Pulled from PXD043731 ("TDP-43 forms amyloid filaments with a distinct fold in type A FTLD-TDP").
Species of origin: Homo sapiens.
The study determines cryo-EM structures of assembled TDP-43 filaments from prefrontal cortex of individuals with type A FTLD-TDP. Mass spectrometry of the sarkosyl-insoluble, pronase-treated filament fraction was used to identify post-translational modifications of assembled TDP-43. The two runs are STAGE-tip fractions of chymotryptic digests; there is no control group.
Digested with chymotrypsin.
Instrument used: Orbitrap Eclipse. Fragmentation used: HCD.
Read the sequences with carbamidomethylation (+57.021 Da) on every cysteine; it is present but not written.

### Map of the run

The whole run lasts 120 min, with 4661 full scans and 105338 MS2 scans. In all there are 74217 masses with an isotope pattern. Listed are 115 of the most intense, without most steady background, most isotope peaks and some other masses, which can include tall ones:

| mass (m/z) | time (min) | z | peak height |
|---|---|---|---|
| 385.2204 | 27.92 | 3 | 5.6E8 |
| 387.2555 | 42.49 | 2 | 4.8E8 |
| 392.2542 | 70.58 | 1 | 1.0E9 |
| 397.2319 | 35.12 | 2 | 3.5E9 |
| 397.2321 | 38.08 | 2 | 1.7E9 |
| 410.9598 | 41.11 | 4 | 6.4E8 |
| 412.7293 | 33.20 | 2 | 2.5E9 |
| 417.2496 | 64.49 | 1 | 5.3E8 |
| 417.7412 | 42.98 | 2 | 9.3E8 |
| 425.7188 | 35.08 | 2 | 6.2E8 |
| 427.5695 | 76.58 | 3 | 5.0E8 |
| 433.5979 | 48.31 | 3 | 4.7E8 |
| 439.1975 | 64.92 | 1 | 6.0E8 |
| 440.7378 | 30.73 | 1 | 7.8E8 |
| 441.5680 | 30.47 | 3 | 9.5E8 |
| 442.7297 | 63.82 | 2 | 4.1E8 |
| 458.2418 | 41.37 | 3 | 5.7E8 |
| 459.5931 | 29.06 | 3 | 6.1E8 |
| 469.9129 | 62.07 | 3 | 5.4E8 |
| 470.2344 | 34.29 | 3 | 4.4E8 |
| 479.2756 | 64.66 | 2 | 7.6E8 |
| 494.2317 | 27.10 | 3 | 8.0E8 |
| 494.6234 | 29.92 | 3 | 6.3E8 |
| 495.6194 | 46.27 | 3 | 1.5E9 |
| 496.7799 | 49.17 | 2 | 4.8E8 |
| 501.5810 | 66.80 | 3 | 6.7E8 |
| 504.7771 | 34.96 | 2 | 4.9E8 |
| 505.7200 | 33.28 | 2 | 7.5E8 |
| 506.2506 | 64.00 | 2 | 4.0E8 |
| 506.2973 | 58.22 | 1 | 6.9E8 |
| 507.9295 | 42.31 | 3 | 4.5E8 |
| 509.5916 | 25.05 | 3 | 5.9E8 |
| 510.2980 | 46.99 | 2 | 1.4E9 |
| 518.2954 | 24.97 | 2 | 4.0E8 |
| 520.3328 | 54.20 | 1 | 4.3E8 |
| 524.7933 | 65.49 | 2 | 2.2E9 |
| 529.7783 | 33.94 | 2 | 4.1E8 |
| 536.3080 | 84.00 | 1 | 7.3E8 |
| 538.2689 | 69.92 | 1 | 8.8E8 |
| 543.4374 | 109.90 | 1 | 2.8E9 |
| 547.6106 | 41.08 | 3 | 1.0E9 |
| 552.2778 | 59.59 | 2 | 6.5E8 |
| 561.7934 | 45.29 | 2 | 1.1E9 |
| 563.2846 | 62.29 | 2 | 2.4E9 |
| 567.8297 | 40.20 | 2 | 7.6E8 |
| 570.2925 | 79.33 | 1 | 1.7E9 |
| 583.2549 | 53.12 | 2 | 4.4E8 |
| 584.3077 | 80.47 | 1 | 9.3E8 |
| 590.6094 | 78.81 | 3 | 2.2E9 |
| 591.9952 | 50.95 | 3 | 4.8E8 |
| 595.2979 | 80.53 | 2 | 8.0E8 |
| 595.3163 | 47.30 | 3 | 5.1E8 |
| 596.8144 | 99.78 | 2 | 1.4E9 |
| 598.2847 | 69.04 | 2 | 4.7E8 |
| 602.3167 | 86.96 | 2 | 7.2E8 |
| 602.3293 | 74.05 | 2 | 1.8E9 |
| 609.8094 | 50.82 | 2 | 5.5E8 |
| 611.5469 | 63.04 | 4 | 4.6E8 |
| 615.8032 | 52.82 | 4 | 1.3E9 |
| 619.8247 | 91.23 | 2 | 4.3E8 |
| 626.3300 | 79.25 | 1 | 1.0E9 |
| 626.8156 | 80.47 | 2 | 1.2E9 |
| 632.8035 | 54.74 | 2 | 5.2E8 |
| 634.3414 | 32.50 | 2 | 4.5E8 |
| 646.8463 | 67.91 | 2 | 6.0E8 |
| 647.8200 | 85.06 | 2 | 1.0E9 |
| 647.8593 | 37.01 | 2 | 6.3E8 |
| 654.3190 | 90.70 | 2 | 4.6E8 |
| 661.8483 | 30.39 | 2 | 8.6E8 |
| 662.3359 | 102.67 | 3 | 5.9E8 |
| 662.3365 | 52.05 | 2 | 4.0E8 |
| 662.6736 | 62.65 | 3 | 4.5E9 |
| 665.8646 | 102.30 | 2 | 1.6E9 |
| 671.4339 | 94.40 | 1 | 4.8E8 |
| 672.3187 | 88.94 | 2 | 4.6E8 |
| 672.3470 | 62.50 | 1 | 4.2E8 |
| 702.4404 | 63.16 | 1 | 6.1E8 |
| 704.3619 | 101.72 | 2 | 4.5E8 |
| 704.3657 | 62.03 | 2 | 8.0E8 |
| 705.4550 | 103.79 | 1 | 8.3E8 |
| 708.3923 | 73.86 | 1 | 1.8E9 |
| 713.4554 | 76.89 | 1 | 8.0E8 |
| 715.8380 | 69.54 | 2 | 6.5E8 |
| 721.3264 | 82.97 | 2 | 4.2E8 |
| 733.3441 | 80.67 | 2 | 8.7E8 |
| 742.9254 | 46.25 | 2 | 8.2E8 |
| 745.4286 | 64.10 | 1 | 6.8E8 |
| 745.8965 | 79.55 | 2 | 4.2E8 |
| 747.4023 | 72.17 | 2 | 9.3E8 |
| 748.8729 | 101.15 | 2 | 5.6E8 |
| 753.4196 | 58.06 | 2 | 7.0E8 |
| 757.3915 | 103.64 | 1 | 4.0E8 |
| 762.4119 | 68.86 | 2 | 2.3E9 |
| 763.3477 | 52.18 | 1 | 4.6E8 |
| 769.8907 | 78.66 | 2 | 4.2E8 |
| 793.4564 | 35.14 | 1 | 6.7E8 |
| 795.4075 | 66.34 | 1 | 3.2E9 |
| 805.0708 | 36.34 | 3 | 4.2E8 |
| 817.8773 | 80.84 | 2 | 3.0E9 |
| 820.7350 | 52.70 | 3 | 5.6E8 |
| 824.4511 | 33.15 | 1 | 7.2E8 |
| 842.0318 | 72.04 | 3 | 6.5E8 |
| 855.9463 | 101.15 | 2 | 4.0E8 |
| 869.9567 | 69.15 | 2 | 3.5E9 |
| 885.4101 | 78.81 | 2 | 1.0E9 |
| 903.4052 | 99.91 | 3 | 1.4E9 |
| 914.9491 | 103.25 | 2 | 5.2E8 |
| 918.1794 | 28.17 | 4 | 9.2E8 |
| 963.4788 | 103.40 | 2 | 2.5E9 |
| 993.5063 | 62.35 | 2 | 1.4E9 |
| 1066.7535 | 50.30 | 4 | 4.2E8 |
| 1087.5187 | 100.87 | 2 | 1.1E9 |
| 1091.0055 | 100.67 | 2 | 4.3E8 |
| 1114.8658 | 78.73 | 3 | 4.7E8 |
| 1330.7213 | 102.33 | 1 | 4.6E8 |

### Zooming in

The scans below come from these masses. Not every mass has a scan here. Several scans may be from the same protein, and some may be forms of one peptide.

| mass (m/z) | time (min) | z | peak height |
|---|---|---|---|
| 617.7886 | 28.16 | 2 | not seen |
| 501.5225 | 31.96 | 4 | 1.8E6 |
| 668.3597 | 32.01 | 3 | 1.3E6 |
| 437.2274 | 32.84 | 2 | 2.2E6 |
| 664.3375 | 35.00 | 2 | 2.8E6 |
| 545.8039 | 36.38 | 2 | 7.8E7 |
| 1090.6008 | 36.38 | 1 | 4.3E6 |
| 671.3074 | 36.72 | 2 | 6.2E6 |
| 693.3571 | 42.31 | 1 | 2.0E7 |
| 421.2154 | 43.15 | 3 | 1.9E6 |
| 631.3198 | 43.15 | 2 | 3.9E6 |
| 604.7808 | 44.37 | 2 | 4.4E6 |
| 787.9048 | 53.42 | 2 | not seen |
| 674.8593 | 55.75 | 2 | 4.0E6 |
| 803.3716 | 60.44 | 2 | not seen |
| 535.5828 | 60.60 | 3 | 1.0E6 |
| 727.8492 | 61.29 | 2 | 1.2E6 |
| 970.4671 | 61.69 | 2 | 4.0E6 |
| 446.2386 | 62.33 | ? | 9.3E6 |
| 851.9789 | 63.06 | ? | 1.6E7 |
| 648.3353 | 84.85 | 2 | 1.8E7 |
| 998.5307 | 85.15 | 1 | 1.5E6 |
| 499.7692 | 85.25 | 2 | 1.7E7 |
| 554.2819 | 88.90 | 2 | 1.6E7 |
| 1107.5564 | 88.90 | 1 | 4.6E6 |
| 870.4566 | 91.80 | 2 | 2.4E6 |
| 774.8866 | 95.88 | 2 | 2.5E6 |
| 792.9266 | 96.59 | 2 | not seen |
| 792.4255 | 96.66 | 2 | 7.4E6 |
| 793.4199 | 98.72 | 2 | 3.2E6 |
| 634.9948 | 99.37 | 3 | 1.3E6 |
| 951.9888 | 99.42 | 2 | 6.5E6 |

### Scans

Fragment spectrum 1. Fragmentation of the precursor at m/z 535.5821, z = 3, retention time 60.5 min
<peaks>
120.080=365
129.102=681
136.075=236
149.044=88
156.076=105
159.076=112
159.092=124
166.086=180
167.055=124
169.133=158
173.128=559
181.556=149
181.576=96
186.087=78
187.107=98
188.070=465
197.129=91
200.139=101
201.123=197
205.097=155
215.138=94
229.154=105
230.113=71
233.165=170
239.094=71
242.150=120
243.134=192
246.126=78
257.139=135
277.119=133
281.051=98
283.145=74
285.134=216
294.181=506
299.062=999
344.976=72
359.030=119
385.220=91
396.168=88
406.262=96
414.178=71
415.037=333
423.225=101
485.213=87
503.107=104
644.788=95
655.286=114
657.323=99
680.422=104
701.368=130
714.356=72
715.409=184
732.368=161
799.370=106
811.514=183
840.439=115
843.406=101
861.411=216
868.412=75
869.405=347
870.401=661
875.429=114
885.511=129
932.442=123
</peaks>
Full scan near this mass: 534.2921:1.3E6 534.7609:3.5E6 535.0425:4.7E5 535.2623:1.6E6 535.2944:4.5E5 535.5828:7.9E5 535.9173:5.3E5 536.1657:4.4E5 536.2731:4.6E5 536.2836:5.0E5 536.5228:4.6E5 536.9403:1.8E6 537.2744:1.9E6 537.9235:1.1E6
Best hit: HFEASTAEERELW (almost certain)
From: Arf-GAP with GTPase, ANK repeat and PH domain-containing protein 3 (AGAP3, Q96P47)
What each peak is: 120.080 is imm(F), 159.092 is imm(W), 205.097 is y1, 257.139 is a2, 285.134 is b2, 396.168 is b3-H2O, 414.178 is b3, 485.213 is b4, 655.286 is b6-H2O, 714.356 is y5-H2O, 732.368 is y5, 843.406 is y6-H2O, 861.411 is y6, 932.442 is y7

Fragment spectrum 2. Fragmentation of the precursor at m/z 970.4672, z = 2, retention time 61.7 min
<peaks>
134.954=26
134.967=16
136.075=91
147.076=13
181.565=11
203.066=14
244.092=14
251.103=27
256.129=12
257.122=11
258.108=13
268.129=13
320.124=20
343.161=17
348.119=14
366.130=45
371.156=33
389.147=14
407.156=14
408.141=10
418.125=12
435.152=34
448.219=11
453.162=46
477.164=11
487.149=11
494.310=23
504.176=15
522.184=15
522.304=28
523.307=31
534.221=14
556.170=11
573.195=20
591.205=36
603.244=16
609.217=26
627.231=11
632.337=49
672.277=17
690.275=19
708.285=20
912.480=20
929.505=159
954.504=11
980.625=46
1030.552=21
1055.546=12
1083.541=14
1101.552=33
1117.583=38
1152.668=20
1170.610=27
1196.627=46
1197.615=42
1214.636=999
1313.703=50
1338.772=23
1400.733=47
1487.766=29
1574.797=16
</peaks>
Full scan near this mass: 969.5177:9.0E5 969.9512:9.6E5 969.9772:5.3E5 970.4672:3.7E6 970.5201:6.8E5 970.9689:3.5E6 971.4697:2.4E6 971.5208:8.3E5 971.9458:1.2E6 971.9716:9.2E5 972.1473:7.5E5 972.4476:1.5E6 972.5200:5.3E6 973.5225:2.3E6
Best hit: SDYSSSVPSTPSISQREL (almost certain)
From: Arf-GAP with GTPase, ANK repeat and PH domain-containing protein 3 (AGAP3, Q96P47)
What each peak is: 136.075 is imm(Y), 203.066 is b2, 251.103 is internal-YS, 348.119 is b3-H2O, 366.130 is b3, 435.152 is b4-H2O, 453.162 is b4, 522.184 is b5-H2O, 609.217 is b6-H2O, 627.231 is b6, 632.337 is y5, 708.285 is b7-H2O, 912.480 is y8-NH3, 929.505 is y8, 1030.552 is y9, 1117.583 is y10, 1196.627 is y11-H2O, 1197.615 is y11-NH3, 1214.636 is y11, 1313.703 is y12, 1400.733 is y13, 1487.766 is y14, 1574.797 is y15

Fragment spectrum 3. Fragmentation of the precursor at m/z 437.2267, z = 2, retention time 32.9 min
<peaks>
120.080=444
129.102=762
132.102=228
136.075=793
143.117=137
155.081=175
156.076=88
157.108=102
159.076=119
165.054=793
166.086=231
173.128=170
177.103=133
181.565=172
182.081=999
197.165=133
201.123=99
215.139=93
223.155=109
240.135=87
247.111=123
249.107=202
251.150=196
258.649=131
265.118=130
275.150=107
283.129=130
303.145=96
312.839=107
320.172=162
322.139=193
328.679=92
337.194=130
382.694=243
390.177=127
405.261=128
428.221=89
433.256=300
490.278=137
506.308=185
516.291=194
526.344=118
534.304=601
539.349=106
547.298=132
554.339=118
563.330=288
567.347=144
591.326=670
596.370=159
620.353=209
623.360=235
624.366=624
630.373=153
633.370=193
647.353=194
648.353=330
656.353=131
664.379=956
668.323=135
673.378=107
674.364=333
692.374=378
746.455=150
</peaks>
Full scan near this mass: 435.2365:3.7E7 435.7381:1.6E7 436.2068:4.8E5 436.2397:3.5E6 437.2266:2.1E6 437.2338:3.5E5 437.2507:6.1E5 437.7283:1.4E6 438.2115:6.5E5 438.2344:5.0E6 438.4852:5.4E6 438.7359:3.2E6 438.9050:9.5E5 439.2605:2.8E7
Best hit: RYLTGTY (almost certain)
From: Arf-GAP with GTPase, ANK repeat and PH domain-containing protein 3 (AGAP3, Q96P47) (or a close relative)
What each peak is: 136.075 is imm(Y), 182.081 is y1, 258.649 is b4-H2O++, 265.118 is y2-H2O, 283.129 is y2, 303.145 is b2-NH3, 320.172 is b2, 322.139 is y3-H2O, 405.261 is a3, 428.221 is parent-H2O++, 433.256 is b3, 506.308 is a4, 516.291 is b4-H2O, 534.304 is b4, 563.330 is a5, 591.326 is b5, 664.379 is a6, 674.364 is b6-H2O, 692.374 is b6

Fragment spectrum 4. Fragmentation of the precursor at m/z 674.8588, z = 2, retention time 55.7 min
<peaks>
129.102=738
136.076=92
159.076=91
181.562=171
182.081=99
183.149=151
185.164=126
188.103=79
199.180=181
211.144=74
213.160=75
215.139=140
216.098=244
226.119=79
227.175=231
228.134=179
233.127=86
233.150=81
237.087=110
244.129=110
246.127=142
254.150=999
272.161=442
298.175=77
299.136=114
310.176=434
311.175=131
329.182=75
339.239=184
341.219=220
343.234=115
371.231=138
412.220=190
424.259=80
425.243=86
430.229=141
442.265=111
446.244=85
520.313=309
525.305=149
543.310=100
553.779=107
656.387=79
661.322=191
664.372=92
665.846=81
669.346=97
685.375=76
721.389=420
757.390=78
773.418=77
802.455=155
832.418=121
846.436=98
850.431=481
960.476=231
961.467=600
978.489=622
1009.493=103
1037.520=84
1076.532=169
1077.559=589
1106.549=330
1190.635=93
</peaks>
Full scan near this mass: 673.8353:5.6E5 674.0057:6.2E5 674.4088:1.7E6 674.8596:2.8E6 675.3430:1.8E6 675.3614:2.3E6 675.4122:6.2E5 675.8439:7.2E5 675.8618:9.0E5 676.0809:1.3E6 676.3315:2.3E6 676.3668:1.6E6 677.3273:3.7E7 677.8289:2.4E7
Best hit: GTLVQEGGSPIKY (almost certain)
From: Succinyl-CoA:3-ketoacid coenzyme A transferase 1, mitochondrial (OXCT1, P55809)
What each peak is: 136.076 is imm(Y), 159.076 is b2, 182.081 is y1, 183.149 is internal-PI-CO, 185.164 is internal-LV-CO, 211.144 is internal-PI, 213.160 is internal-LV, 215.139 is internal-TL, 228.134 is internal-VQ, 254.150 is b3-H2O, 272.161 is b3, 298.175 is internal-SPI, 299.136 is internal-GGSP, 310.176 is y2, 339.239 is internal-PIK, 341.219 is internal-LVQ, 343.234 is a4, 371.231 is b4, 442.265 is internal-TLVQ, 520.313 is y4, 664.372 is y6, 721.389 is y7, 832.418 is y8-H2O, 850.431 is y8, 960.476 is y9-H2O, 961.467 is y9-NH3, 978.489 is y9, 1077.559 is y10, 1190.635 is y11

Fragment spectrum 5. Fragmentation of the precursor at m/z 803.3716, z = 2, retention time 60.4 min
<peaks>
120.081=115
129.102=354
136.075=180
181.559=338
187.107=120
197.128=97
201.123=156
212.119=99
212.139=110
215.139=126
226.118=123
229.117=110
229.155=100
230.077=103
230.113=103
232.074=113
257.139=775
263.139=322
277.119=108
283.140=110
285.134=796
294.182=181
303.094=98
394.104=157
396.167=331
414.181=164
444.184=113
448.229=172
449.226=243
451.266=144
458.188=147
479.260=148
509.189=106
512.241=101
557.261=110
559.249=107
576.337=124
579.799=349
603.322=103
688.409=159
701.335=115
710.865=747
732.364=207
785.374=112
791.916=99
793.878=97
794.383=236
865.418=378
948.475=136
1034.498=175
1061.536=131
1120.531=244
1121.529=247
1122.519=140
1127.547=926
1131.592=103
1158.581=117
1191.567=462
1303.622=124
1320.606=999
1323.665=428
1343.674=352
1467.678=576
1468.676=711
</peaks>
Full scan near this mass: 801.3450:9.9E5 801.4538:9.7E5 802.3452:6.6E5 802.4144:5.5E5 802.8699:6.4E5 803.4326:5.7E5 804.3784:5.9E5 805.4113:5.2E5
Best hit: HFEASTAEERELW at M+1 (almost certain)
From: Arf-GAP with GTPase, ANK repeat and PH domain-containing protein 3 (AGAP3, Q96P47)
What each peak is: 120.081 is imm(F), 257.139 is a2, 285.134 is b2, 396.167 is b3-H2O, 414.181 is b3, 603.322 is y4, 732.364 is y5, 1120.531 is y9, 1121.529 is y9 isotope, 1191.567 is y10, 1320.606 is y11, 1467.678 is y12, 1468.676 is y12 isotope

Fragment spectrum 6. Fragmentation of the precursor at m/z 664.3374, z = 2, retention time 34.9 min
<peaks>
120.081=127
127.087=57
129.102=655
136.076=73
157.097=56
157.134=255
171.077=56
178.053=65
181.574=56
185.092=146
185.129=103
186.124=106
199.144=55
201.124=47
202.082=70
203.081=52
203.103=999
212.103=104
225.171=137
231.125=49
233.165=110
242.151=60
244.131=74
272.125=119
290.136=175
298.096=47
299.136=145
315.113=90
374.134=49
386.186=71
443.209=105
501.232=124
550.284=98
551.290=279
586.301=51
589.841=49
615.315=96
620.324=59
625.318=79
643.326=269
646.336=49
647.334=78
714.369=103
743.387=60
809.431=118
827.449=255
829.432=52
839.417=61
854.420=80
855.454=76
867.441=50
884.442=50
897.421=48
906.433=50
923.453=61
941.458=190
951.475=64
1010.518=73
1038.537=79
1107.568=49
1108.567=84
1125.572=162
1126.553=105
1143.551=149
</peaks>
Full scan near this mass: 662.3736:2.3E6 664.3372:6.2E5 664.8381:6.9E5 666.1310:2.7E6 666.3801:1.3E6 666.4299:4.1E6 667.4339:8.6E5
Best hit: AIGPCKSLPNSPS (almost certain)
From: Arf-GAP with GTPase, ANK repeat and PH domain-containing protein 3 (AGAP3, Q96P47)
What each peak is: 157.134 is a2, 185.092 is y2-H2O, 185.129 is b2, 201.124 is internal-SL, 202.082 is internal-NS, 203.103 is y2, 212.103 is internal-PN, 242.151 is b3, 272.125 is y3-H2O, 290.136 is y3, 299.136 is internal-PNS, 315.113 is internal-GPC, 386.186 is internal-PCK, 443.209 is internal-GPCK, 501.232 is y5, 586.301 is internal-PCKSL, 714.369 is b7, 809.431 is b8-H2O, 827.449 is b8, 829.432 is y8, 1038.537 is b10, 1107.568 is b11-H2O, 1125.572 is b11, 1143.551 is y11

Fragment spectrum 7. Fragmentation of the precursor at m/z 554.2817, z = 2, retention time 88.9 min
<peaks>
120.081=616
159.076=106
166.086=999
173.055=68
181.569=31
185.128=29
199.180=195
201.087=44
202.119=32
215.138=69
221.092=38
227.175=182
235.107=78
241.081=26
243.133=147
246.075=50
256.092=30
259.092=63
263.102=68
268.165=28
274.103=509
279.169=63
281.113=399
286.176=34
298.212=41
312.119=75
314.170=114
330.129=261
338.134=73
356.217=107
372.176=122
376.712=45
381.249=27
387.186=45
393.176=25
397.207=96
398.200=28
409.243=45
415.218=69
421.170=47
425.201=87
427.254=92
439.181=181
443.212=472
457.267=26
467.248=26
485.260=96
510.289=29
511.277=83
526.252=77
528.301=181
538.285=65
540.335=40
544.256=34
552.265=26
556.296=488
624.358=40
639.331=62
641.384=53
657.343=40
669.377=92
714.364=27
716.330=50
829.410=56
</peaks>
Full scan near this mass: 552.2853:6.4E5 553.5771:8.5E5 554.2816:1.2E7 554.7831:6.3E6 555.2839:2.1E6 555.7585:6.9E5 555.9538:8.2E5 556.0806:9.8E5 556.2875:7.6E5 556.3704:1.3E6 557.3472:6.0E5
Best hit: ILEEAITGDF (almost certain)
From: Succinyl-CoA:3-ketoacid coenzyme A transferase 1, mitochondrial (OXCT1, P55809)
What each peak is: 120.081 is imm(F), 159.076 is internal-TG, 166.086 is y1, 173.055 is internal-GD, 185.128 is internal-AI, 199.180 is a2, 201.087 is internal-EA, 215.138 is internal-IT, 227.175 is b2, 241.081 is internal-EE-H2O, 243.133 is internal-LE, 256.092 is internal-TGD-H2O, 259.092 is internal-EE, 263.102 is y2-H2O, 268.165 is internal-AIT-H2O, 274.103 is internal-TGD, 281.113 is y2, 286.176 is internal-AIT, 312.119 is internal-EEA-H2O, 314.170 is internal-EAI, 330.129 is internal-EEA, 338.134 is y3, 356.217 is b3, 372.176 is internal-LEE, 387.186 is internal-ITGD, 415.218 is internal-EAIT, 421.170 is y4-H2O, 439.181 is y4, 443.212 is internal-LEEA, 457.267 is a4, 467.248 is b4-H2O, 485.260 is b4, 528.301 is a5, 538.285 is b5-H2O, 552.265 is y5, 556.296 is b5, 641.384 is a6, 669.377 is b6

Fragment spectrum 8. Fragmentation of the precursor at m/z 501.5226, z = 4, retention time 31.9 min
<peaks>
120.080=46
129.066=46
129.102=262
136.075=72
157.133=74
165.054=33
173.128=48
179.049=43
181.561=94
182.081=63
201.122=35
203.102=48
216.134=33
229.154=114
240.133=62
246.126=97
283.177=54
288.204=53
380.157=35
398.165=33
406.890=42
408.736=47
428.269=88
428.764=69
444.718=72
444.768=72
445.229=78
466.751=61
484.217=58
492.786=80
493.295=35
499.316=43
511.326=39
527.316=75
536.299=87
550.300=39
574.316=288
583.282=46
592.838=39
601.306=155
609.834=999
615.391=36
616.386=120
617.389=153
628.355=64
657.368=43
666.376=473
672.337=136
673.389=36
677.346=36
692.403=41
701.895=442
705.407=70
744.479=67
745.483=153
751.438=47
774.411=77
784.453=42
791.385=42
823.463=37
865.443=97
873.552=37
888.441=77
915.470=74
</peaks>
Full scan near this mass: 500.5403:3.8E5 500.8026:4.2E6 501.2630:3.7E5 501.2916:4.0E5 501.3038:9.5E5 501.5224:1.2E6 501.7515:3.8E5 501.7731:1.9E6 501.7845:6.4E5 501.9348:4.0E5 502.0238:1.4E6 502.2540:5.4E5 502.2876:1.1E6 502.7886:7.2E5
Best hit: NKDGSVAIASKPREVREF (highly likely)
From: Succinyl-CoA:3-ketoacid coenzyme A transferase 1, mitochondrial (OXCT1, P55809)
What each peak is: 120.080 is imm(F), 216.134 is internal-SK, 398.165 is b4-NH3, 406.890 is y10+++, 466.751 is y7++, 484.217 is b5-H2O, 536.299 is b11++, 550.300 is y4, 574.316 is y9++, 583.282 is b6-H2O, 609.834 is y10++, 657.368 is y11-H2O++, 666.376 is y11++, 672.337 is b7, 701.895 is y12++, 823.463 is y15++, 915.470 is y7-NH3

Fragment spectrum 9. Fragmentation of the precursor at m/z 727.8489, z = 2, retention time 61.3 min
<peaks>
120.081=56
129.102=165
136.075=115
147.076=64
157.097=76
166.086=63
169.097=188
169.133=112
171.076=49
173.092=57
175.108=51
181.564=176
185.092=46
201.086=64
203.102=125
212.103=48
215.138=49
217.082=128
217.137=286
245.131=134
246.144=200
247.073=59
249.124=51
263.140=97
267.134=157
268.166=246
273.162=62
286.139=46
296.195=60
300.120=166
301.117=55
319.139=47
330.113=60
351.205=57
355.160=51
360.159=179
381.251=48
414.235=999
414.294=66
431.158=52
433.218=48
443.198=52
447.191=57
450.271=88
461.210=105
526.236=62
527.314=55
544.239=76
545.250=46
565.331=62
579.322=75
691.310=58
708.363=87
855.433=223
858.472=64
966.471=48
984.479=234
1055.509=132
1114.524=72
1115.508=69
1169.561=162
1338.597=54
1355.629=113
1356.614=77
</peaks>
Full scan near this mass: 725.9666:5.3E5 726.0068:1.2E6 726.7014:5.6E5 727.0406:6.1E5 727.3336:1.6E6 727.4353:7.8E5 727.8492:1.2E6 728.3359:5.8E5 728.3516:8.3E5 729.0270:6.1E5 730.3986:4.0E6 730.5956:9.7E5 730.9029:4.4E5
Best hit: VGENAEFERQYL (almost certain)
From: Succinyl-CoA:3-ketoacid coenzyme A transferase 1, mitochondrial (OXCT1, P55809)
What each peak is: 120.081 is imm(F), 129.102 is a2, 136.075 is imm(Y), 157.097 is b2, 286.139 is b3, 433.218 is internal-FER, 579.322 is y4, 708.363 is y5, 855.433 is y6, 966.471 is y7-H2O, 984.479 is y7, 1055.509 is y8, 1169.561 is y9, 1338.597 is y11-NH3, 1355.629 is y11

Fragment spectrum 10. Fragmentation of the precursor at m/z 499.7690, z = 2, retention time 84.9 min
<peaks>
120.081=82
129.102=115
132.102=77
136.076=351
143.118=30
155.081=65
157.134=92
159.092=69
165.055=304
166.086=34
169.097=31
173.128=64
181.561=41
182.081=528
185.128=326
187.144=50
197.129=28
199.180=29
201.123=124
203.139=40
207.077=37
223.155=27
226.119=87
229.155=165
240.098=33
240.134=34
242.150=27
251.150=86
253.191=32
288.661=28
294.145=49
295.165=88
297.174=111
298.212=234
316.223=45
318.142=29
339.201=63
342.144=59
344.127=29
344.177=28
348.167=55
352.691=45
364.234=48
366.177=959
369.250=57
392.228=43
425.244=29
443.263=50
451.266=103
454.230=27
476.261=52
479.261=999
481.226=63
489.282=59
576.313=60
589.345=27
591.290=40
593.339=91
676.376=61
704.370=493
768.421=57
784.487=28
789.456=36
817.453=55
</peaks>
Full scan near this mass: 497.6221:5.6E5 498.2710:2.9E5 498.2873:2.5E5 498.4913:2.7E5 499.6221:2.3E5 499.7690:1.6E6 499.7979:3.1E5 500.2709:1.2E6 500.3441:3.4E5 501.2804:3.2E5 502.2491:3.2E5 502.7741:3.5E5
Best hit: DIHIPQIY (almost certain)
From: Succinyl-CoA:3-ketoacid coenzyme A transferase 1, mitochondrial (OXCT1, P55809)
What each peak is: 136.076 is imm(Y), 182.081 is y1, 201.123 is a2, 223.155 is internal-IH-CO, 226.119 is internal-PQ, 240.134 is b4++, 242.150 is internal-QI, 251.150 is internal-IH, 288.661 is b5++, 295.165 is y2, 339.201 is internal-IPQ, 344.177 is b6-NH3++, 348.167 is b3-H2O, 352.691 is b6++, 364.234 is internal-IHI, 366.177 is b3, 451.266 is a4, 476.261 is internal-HIPQ, 479.261 is b4, 576.313 is b5, 676.376 is a6, 704.370 is b6, 789.456 is a7, 817.453 is b7

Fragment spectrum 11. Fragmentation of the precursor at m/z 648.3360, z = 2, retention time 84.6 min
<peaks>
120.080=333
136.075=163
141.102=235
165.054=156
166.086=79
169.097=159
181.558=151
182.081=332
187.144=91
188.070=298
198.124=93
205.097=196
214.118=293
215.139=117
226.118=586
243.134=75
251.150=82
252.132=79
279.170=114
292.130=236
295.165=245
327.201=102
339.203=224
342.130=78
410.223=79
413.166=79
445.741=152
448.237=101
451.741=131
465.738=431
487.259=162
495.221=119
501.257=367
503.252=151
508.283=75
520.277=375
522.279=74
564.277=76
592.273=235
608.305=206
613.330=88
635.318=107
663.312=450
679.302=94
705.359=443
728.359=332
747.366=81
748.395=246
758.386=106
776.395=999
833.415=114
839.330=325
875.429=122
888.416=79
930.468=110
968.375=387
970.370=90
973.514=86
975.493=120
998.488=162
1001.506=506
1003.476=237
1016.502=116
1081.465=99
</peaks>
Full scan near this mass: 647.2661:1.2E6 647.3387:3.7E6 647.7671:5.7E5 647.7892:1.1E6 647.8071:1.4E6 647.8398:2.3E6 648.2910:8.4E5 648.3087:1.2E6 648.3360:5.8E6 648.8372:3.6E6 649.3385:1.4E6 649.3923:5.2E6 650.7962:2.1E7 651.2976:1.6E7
Against scan 10, this peptide measures about 297.13 Da heavier. The peaks in common include that scan's y1 and y2. Shifted by that mass, divided by the ion's charge: that scan's b3 to 663.312 (b6 here), b4 to 776.395 (b7 here), b6 to 1001.506 (b9 here), b6++ to 501.257 (b9++ here).
Best hit: APEDIHIPQIY (almost certain)
From: Succinyl-CoA:3-ketoacid coenzyme A transferase 1, mitochondrial (OXCT1, P55809)
What each peak is: 136.075 is imm(Y), 141.102 is a2, 169.097 is b2, 182.081 is y1, 295.165 is y2, 339.203 is internal-IPQ, 342.130 is internal-PED, 413.166 is b4, 495.221 is internal-EDIH, 501.257 is b9++, 503.252 is y4-NH3, 520.277 is y4, 592.273 is internal-PEDIH, 635.318 is a6, 663.312 is b6, 705.359 is internal-PEDIHI, 748.395 is a7, 758.386 is b7-H2O, 776.395 is b7, 973.514 is a9, 1001.506 is b9

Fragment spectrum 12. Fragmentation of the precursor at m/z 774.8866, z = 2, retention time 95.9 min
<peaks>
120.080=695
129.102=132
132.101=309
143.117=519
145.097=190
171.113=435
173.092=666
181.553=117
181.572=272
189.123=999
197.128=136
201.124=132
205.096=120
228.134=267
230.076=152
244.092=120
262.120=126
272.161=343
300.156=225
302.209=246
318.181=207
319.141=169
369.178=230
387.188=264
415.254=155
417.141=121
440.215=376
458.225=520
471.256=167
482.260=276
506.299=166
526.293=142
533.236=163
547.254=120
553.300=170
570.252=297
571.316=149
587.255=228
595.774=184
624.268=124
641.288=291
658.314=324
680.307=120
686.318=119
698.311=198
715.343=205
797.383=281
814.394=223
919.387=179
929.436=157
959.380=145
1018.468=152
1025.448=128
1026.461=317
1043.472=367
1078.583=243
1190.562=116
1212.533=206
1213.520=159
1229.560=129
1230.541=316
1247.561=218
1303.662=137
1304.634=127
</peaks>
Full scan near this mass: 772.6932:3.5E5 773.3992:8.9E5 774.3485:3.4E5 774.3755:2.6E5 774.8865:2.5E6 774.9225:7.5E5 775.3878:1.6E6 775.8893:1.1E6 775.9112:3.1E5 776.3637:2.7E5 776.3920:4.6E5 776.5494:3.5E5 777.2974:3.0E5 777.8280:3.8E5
Best hit: TAVSNNAGVDNFGLGL (almost certain)
From: Succinyl-CoA:3-ketoacid coenzyme A transferase 1, mitochondrial (OXCT1, P55809)
What each peak is: 120.080 is imm(F), 132.101 is y1, 145.097 is a2, 171.113 is y2-H2O, 173.092 is b2, 189.123 is y2, 205.096 is internal-FG, 228.134 is internal-AGV, 230.076 is internal-DN, 262.120 is internal-NF, 272.161 is b3, 302.209 is y3, 318.181 is internal-FGL, 319.141 is internal-NFG, 506.299 is y5, 570.252 is b6-NH3, 641.288 is b7-NH3, 658.314 is b7, 698.311 is b8-NH3, 715.343 is b8, 797.383 is b9-NH3, 814.394 is b9, 929.436 is b10, 1025.448 is b11-H2O, 1026.461 is b11-NH3, 1043.472 is b11, 1190.562 is b12, 1229.560 is b13-H2O, 1230.541 is b13-NH3, 1247.561 is b13

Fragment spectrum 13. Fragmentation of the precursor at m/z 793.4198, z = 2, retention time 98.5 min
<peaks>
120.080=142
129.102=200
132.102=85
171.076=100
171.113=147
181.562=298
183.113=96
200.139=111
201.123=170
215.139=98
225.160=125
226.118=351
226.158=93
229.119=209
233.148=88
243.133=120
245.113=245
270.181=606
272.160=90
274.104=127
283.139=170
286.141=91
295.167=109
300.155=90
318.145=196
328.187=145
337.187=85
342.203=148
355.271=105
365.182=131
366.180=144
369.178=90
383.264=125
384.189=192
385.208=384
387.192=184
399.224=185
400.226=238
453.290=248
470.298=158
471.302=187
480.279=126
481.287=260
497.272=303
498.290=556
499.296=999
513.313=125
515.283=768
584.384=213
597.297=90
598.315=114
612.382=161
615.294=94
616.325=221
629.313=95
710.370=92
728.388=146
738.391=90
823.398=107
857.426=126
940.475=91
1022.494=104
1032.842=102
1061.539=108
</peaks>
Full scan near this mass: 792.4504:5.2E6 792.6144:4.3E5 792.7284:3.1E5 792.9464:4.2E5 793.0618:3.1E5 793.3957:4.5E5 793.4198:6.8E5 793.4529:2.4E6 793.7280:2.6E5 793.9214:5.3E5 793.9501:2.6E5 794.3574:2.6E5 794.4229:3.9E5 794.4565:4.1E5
Best hit: LSGELEVELTPQGTL (almost certain)
From: Succinyl-CoA:3-ketoacid coenzyme A transferase 1, mitochondrial (OXCT1, P55809)
What each peak is: 132.102 is y1, 183.113 is b2-H2O, 201.123 is b2, 215.139 is y2-H2O, 233.148 is y2, 272.160 is y3-H2O, 274.104 is internal-SGE, 283.139 is internal-PQG, 300.155 is internal-GEL, 342.203 is internal-LEV, 369.178 is b4-H2O, 384.189 is internal-TPQG, 387.192 is b4, 497.272 is y5-H2O, 515.283 is y5, 598.315 is y6-H2O, 616.325 is y6, 629.313 is b6, 710.370 is b7-H2O, 728.388 is b7, 857.426 is b8

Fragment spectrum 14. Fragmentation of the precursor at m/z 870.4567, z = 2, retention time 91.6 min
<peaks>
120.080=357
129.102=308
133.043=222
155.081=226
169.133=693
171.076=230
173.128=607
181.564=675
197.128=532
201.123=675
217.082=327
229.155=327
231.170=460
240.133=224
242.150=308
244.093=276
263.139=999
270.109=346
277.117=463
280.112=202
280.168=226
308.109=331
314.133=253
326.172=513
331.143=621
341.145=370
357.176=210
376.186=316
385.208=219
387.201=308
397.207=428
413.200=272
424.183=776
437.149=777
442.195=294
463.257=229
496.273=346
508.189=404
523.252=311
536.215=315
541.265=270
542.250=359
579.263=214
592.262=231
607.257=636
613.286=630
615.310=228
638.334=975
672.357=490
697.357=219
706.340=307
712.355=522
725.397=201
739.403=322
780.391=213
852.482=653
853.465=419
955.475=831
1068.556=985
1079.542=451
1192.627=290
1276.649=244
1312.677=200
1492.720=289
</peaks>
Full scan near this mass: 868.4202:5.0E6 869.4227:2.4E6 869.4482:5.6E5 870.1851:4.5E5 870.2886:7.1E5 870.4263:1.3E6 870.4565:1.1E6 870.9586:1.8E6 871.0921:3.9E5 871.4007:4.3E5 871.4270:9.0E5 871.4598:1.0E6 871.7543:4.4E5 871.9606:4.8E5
Best hit: TDPVEAVKDIPDGATVL (almost certain)
From: Succinyl-CoA:3-ketoacid coenzyme A transferase 1, mitochondrial (OXCT1, P55809)
What each peak is: 217.082 is b2, 231.170 is y2, 244.093 is internal-DGA, 270.109 is internal-PDG, 314.133 is b3, 326.172 is internal-PVE, 341.145 is internal-PDGA, 385.208 is a4, 397.207 is internal-PVEA, 413.200 is b4, 442.195 is internal-PDGAT, 541.265 is internal-PDGATV, 542.250 is b5, 613.286 is b6, 672.357 is y7, 712.355 is b7, 955.475 is b9, 1068.556 is b10, 1492.720 is b15-NH3

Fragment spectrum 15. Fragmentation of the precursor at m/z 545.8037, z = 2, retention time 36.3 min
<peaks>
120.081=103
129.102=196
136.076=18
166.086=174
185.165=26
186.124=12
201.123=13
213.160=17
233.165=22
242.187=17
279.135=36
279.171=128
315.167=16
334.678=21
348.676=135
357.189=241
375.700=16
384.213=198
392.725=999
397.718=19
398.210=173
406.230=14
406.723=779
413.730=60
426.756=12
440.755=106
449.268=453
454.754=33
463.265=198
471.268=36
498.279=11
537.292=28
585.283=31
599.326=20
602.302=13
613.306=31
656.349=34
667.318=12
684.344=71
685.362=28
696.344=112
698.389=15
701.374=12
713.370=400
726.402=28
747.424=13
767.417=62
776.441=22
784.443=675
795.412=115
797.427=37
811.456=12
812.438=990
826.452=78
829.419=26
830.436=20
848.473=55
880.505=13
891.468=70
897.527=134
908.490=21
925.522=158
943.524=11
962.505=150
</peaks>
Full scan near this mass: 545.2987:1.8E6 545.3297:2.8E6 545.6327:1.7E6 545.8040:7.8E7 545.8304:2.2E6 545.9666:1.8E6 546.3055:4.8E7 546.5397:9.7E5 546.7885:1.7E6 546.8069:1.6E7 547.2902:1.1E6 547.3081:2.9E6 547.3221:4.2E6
Best hit: KADRAGNVIF (almost certain)
From: Succinyl-CoA:3-ketoacid coenzyme A transferase 1, mitochondrial (OXCT1, P55809)
What each peak is: 120.081 is imm(F), 166.086 is y1, 185.165 is internal-VI-CO, 213.160 is internal-VI, 279.171 is y2, 315.167 is b3, 348.676 is b7-NH3++, 357.189 is b7++, 397.718 is b8-H2O++, 398.210 is b8-NH3++, 406.723 is b8++, 454.754 is b9-NH3++, 463.265 is b9++, 471.268 is b4, 537.292 is parent-NH3++, 599.326 is b6, 696.344 is b7-NH3, 713.370 is b7, 776.441 is y7, 784.443 is a8, 795.412 is b8-NH3, 812.438 is b8, 891.468 is y8, 897.527 is a9, 908.490 is b9-NH3, 925.522 is b9, 962.505 is y9

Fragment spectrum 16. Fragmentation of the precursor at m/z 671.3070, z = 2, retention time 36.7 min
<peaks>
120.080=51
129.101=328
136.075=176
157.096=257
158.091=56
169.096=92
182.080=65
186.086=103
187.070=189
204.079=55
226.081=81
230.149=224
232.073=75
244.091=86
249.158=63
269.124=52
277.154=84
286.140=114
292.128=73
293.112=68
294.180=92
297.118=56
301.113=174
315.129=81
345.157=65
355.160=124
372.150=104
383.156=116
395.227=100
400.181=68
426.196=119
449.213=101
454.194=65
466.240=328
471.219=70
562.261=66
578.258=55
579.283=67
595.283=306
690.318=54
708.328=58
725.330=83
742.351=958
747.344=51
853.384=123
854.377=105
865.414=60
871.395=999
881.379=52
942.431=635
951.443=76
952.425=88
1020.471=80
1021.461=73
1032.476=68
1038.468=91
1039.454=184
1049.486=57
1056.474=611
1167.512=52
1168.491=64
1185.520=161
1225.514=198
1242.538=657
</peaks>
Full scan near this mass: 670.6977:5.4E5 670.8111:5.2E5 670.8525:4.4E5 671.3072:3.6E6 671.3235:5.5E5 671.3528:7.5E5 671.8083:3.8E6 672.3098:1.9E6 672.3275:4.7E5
Relative to scan 9, the neutral mass is about 113.08 Da lighter. The peaks in common include scan 9's b2 and b3. Moved by the same mass: that scan's y4 to 466.240 (y3 here), y5 to 595.283 (y4 here), y6 to 742.351 (y5 here), y7 to 871.395 (y6 here), y8 to 942.431 (y7 here).
Best hit: VGENAEFERQY (almost certain)
From: Succinyl-CoA:3-ketoacid coenzyme A transferase 1, mitochondrial (OXCT1, P55809)
What each peak is: 120.080 is imm(F), 129.101 is a2, 136.075 is imm(Y), 157.096 is b2, 158.091 is internal-NA-CO, 182.080 is y1, 186.086 is internal-NA, 187.070 is internal-GE, 226.081 is internal-EN-H2O, 244.091 is internal-EN, 286.140 is b3, 292.128 is y2-H2O, 293.112 is y2-NH3, 297.118 is internal-ENA-H2O, 301.113 is internal-GEN, 315.129 is internal-ENA, 372.150 is internal-GENA, 383.156 is b4-NH3, 400.181 is b4, 449.213 is y3-NH3, 454.194 is b5-NH3, 466.240 is y3, 471.219 is b5, 562.261 is internal-EFER, 578.258 is y4-NH3, 595.283 is y4, 725.330 is y5-NH3, 742.351 is y5, 853.384 is y6-H2O, 854.377 is y6-NH3, 871.395 is y6, 942.431 is y7, 1032.476 is b9, 1038.468 is y8-H2O, 1039.454 is y8-NH3, 1056.474 is y8, 1167.512 is y9-H2O, 1168.491 is y9-NH3, 1185.520 is y9, 1225.514 is y10-NH3, 1242.538 is y10

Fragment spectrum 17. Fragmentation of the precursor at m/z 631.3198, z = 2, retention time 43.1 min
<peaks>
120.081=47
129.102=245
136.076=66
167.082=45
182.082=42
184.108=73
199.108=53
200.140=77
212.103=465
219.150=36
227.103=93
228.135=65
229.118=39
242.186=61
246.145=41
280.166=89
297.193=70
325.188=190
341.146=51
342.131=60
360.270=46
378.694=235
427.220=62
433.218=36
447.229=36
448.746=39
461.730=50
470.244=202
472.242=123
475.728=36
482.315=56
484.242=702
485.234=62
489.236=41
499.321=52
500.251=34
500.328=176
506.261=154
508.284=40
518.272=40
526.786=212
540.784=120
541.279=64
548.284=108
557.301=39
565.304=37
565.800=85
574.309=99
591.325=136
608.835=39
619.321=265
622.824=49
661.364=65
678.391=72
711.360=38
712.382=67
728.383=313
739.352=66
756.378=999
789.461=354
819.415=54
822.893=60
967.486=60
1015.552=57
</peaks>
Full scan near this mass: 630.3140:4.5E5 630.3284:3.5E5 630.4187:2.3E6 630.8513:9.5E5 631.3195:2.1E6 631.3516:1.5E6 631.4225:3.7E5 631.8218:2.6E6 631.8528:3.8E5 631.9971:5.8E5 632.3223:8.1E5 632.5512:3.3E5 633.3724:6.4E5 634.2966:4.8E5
Best hit: RFESVHPNIY (almost certain)
From: Arf-GAP with GTPase, ANK repeat and PH domain-containing protein 3 (AGAP3, Q96P47) (or a close relative)
What each peak is: 120.081 is imm(F), 136.076 is imm(Y), 182.082 is y1, 325.188 is internal-PNI, 378.694 is b6++, 427.220 is b7++, 433.218 is b3, 475.728 is b8-NH3++, 484.242 is b8++, 489.236 is y4-NH3, 506.261 is y4, 540.784 is b9++, 591.325 is a5, 619.321 is b5, 728.383 is a6, 739.352 is b6-NH3, 756.378 is b6, 967.486 is b8

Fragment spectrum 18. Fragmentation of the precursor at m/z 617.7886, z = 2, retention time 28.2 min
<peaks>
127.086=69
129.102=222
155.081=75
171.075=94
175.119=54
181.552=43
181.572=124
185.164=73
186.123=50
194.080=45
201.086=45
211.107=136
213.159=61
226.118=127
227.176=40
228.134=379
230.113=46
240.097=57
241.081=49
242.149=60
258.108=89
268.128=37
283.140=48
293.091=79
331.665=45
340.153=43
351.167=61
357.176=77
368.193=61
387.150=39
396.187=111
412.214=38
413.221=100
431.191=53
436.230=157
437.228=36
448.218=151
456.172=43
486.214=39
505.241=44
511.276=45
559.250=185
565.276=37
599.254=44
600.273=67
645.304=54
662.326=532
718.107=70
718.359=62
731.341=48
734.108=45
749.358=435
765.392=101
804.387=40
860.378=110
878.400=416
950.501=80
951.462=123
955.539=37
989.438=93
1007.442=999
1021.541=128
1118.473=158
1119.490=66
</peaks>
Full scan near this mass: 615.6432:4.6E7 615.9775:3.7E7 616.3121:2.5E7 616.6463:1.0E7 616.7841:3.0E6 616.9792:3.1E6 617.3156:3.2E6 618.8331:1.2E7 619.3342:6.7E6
Best hit: VQEESPEGGRF (almost certain)
From: Arf-GAP with GTPase, ANK repeat and PH domain-containing protein 3 (AGAP3, Q96P47) (or a close relative)
What each peak is: 211.107 is b2-NH3, 228.134 is b2, 230.113 is internal-QE-CO, 240.097 is internal-QE-H2O, 258.108 is internal-QE, 283.140 is y5++, 331.665 is y6++, 340.153 is b3-NH3, 357.176 is b3, 387.150 is internal-QEE, 431.191 is y8-NH3++, 436.230 is y4, 486.214 is b4, 559.250 is y10-H2O++, 565.276 is y5, 645.304 is y6-NH3, 662.326 is y6, 731.341 is y7-H2O, 749.358 is y7, 878.400 is y8, 989.438 is y9-H2O, 1007.442 is y9, 1118.473 is y10-NH3

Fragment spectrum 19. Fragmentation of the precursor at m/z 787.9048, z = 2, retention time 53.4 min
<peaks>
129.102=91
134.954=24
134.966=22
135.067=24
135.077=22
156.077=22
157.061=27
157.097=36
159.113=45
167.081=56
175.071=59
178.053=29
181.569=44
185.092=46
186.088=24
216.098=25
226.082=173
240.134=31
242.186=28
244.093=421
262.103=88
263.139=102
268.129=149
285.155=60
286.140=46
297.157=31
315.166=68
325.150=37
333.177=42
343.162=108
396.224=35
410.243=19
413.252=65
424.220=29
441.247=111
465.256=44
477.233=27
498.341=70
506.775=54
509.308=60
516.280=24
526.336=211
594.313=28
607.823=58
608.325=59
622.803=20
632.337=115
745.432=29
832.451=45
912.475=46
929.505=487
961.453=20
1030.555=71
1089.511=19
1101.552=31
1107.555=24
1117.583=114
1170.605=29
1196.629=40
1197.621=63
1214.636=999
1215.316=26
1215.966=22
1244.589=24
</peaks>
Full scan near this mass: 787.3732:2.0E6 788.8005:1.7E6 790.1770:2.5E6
Against scan 2, the neutral mass is about 365.12 Da lighter. The peaks in common include that scan's y5, y8, y9, y10 and y11. Shifted by that mass: that scan's b6 to 262.103 (b3 here).
Best hit: SSSVPSTPSISQREL (almost certain)
From: Arf-GAP with GTPase, ANK repeat and PH domain-containing protein 3 (AGAP3, Q96P47)
What each peak is: 157.061 is b2-H2O, 157.097 is internal-PS-CO, 167.081 is internal-PS-H2O, 175.071 is b2, 185.092 is internal-PS, 216.098 is internal-SQ, 244.093 is b3-H2O, 262.103 is b3, 268.129 is internal-PST-H2O, 286.140 is internal-PST, 343.162 is b4-H2O, 465.256 is y8++, 506.775 is y9-H2O++, 607.823 is y11++, 608.325 is y11++ isotope, 632.337 is y5, 832.451 is y7, 912.475 is y8-NH3, 929.505 is y8, 1030.555 is y9, 1117.583 is y10, 1196.629 is y11-H2O, 1197.621 is y11-NH3, 1214.636 is y11

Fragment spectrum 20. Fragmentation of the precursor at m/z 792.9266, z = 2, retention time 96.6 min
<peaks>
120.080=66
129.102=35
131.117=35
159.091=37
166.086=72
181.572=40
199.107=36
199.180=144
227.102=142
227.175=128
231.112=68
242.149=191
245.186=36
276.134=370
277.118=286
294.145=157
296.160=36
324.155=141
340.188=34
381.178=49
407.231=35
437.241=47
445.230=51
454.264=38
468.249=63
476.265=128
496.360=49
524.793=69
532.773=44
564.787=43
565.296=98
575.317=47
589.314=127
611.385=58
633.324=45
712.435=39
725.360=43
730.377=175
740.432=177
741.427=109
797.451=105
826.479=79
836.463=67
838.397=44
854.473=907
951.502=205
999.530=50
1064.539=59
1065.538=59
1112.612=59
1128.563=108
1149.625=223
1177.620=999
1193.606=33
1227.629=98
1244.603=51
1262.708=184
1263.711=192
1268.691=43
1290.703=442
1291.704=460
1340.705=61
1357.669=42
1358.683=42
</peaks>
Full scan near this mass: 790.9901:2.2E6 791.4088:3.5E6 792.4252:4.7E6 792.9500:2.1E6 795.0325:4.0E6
Best hit: LLIRDEGGPPELQF at M+1 (almost certain)
From: Arf-GAP with GTPase, ANK repeat and PH domain-containing protein 3 (AGAP3, Q96P47)
What each peak is: 120.080 is imm(F), 166.086 is y1, 199.107 is internal-PE-CO, 199.180 is a2, 227.102 is internal-PE, 227.175 is b2, 242.149 is internal-LQ, 276.134 is y2-H2O, 277.118 is y2-NH3, 294.145 is y2, 324.155 is internal-PPE, 340.188 is internal-PEL, 381.178 is internal-GPPE, 407.231 is y3, 437.241 is internal-PPEL, 476.265 is b9++, 496.360 is b4, 524.793 is b10++, 565.296 is internal-PPELQ, 589.314 is b11++, 611.385 is b5, 633.324 is y5, 712.435 is a6, 730.377 is y6, 740.432 is b6, 797.451 is b7, 826.479 is a8, 836.463 is b8-H2O, 854.473 is b8, 1149.625 is a11, 1177.620 is b11, 1262.708 is a12, 1263.711 is a12 isotope, 1290.703 is b12, 1291.704 is b12 isotope, 1357.669 is y12, 1358.683 is y12 isotope

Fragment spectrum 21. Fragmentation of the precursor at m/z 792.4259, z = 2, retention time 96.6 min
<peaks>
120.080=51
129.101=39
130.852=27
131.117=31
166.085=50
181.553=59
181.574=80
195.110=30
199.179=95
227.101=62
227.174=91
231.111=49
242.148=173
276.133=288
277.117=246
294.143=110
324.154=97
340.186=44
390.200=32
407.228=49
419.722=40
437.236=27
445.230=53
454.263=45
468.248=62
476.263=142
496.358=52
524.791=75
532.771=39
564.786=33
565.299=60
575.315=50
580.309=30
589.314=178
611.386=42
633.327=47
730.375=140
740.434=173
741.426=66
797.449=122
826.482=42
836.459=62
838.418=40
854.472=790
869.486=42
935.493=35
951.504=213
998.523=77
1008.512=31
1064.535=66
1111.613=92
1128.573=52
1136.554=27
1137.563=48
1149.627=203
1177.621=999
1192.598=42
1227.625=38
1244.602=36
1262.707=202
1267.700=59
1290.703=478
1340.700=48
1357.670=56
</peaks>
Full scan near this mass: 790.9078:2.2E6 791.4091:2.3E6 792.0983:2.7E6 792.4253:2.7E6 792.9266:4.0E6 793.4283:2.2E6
Best hit: LLIRDEGGPPELQF (almost certain)
From: Arf-GAP with GTPase, ANK repeat and PH domain-containing protein 3 (AGAP3, Q96P47)
What each peak is: 120.080 is imm(F), 166.085 is y1, 195.110 is internal-PP, 199.179 is a2, 227.101 is internal-PE, 227.174 is b2, 242.148 is internal-LQ, 276.133 is y2-H2O, 277.117 is y2-NH3, 294.143 is y2, 324.154 is internal-PPE, 340.186 is internal-PEL, 390.200 is y3-NH3, 407.228 is y3, 437.236 is internal-PPEL, 468.248 is internal-PELQ, 476.263 is b9++, 496.358 is b4, 524.791 is b10++, 565.299 is internal-PPELQ, 580.309 is b11-H2O++, 589.314 is b11++, 611.386 is b5, 633.327 is y5, 730.375 is y6, 740.434 is b6, 797.449 is b7, 836.459 is b8-H2O, 854.472 is b8, 1149.627 is a11, 1177.621 is b11, 1244.602 is y11, 1262.707 is a12, 1290.703 is b12, 1357.670 is y12

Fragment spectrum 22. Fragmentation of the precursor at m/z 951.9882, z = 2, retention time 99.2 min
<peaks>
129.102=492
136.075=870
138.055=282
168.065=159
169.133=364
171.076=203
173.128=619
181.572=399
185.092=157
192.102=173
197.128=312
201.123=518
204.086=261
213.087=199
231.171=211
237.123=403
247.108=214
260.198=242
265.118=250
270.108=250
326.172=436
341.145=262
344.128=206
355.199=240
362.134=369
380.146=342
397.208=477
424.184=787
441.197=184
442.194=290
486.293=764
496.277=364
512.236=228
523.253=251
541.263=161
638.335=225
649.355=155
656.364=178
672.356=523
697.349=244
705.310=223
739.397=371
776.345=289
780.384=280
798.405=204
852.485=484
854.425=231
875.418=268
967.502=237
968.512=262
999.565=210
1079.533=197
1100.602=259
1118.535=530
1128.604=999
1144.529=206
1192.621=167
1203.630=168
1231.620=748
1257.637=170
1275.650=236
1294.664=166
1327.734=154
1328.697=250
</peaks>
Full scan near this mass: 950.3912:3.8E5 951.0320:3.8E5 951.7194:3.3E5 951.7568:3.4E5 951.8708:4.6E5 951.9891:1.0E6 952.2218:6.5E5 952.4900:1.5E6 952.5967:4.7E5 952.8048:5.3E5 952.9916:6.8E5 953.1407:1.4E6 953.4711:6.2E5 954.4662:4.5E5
Against scan 14, this peptide measures about 163.06 Da heavier. Shared peaks include scan 14's y2 and y7. Moved by the same mass: scan 14's b2 to 380.146 (b3 here), b5 to 705.310 (b6 here), b6 to 776.345 (b7 here), b7 to 875.418 (b8 here), b9 to 1118.535 (b10 here).
Best hit: YTDPVEAVKDIPDGATVL (almost certain)
From: Succinyl-CoA:3-ketoacid coenzyme A transferase 1, mitochondrial (OXCT1, P55809)
What each peak is: 136.075 is imm(Y), 231.171 is y2, 237.123 is a2, 247.108 is b2-H2O, 265.118 is b2, 270.108 is internal-PDG, 326.172 is internal-PVE, 341.145 is internal-PDGA, 362.134 is b3-H2O, 380.146 is b3, 397.208 is internal-PVEA, 441.197 is internal-DPVE, 442.194 is internal-PDGAT, 496.277 is internal-PVEAV, 541.263 is internal-PDGATV, 672.356 is y7, 705.310 is b6, 776.345 is b7, 875.418 is b8, 1118.535 is b10, 1203.630 is a11, 1231.620 is b11

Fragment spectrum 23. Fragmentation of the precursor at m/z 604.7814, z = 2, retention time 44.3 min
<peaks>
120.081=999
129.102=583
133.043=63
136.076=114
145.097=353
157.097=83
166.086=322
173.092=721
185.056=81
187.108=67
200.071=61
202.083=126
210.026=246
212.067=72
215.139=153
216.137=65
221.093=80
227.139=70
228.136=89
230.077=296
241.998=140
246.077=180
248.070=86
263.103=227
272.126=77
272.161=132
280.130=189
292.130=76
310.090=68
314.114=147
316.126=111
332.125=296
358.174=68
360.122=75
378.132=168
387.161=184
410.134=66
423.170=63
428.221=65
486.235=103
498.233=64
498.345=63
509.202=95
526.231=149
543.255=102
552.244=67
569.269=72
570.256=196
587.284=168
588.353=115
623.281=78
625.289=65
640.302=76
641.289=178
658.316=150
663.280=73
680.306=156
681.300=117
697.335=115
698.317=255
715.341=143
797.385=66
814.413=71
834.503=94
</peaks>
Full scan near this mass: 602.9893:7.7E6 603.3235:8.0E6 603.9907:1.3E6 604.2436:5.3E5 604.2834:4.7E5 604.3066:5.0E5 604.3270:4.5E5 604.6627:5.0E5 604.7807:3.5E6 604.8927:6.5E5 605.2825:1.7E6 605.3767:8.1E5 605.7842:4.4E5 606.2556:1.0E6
Compared with scan 12, the neutral mass is about 340.21 Da lighter. The peaks in common include that scan's b2, b3, b7 and b8. Shifted by that mass: scan 12's y5 to 166.086 (y1 here).
Best hit: TAVSNNAGVDNF (almost certain)
From: Succinyl-CoA:3-ketoacid coenzyme A transferase 1, mitochondrial (OXCT1, P55809)
What each peak is: 120.081 is imm(F), 129.102 is internal-GV-CO, 145.097 is a2, 157.097 is internal-GV, 166.086 is y1, 173.092 is b2, 187.108 is internal-VS, 202.083 is internal-SN, 228.136 is internal-AGV, 230.077 is internal-DN, 263.103 is y2-NH3, 272.126 is internal-GVD, 272.161 is b3, 280.130 is y2, 316.126 is internal-SNN, 378.132 is y3-NH3, 387.161 is internal-SNNA, 569.269 is b6-H2O, 570.256 is b6-NH3, 587.284 is b6, 640.302 is b7-H2O, 641.289 is b7-NH3, 658.316 is b7, 697.335 is b8-H2O, 698.317 is b8-NH3, 715.341 is b8, 797.385 is b9-NH3, 814.413 is b9

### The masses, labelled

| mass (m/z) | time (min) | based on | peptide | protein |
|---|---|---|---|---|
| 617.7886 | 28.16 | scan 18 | VQEESPEGGRF | AGAP3 (or a close relative) |
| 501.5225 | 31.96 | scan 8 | NKDGSVAIASKPREVREF | OXCT1 |
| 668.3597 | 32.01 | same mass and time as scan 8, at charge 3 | NKDGSVAIASKPREVREF | OXCT1 |
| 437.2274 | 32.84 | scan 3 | RYLTGTY | AGAP3 (or a close relative) |
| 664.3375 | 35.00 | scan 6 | AIGPCKSLPNSPS | AGAP3 |
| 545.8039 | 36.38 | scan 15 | KADRAGNVIF | OXCT1 |
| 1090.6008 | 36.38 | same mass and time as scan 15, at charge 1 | KADRAGNVIF | OXCT1 |
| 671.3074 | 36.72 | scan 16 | VGENAEFERQY | OXCT1 |
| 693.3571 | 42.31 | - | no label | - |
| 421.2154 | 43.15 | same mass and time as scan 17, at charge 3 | RFESVHPNIY | AGAP3 (or a close relative) |
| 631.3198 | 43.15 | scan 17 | RFESVHPNIY | AGAP3 (or a close relative) |
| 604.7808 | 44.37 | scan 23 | TAVSNNAGVDNF | OXCT1 |
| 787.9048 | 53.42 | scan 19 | SSSVPSTPSISQREL | AGAP3 |
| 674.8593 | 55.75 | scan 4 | GTLVQEGGSPIKY | OXCT1 |
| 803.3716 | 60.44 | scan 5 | HFEASTAEERELW at M+1 | AGAP3 |
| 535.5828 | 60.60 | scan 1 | HFEASTAEERELW | AGAP3 |
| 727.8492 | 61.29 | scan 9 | VGENAEFERQYL | OXCT1 |
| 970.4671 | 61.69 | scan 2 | SDYSSSVPSTPSISQREL | AGAP3 |
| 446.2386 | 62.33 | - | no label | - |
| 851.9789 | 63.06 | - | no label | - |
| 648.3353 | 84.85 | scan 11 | APEDIHIPQIY | OXCT1 |
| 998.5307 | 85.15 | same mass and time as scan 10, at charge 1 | DIHIPQIY | OXCT1 |
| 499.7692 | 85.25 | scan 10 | DIHIPQIY | OXCT1 |
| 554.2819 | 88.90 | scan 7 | ILEEAITGDF | OXCT1 |
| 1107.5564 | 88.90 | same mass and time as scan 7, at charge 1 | ILEEAITGDF | OXCT1 |
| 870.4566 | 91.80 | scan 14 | TDPVEAVKDIPDGATVL | OXCT1 |
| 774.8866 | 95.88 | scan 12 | TAVSNNAGVDNFGLGL | OXCT1 |
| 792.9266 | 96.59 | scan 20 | LLIRDEGGPPELQF at M+1 | AGAP3 |
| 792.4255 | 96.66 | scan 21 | LLIRDEGGPPELQF | AGAP3 |
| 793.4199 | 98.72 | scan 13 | LSGELEVELTPQGTL | OXCT1 |
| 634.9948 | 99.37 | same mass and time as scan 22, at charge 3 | YTDPVEAVKDIPDGATVL | OXCT1 |
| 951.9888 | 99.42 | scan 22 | YTDPVEAVKDIPDGATVL | OXCT1 |

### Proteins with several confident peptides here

- Scans 1, 2, 3, 5, 6, 17, 18, 19, 20 and 21: 8 peptides of Arf-GAP with GTPase, ANK repeat and PH domain-containing protein 3 (AGAP3, Q96P47). These scans cover residues 39-48, 110-127, 140-153, 259-271, 297-314 and 584-596 of its 875 residues. 3 of the peptides could also come from a close relative.
- Scans 4, 7, 8, 9, 10, 11, 12, 13, 14, 15, 16, 22 and 23: 13 peptides of Succinyl-CoA:3-ketoacid coenzyme A transferase 1, mitochondrial (OXCT1, P55809). These scans cover residues 43-60, 86-101, 116-141, 162-192, 198-207, 214-223 and 255-265 of its 520 residues.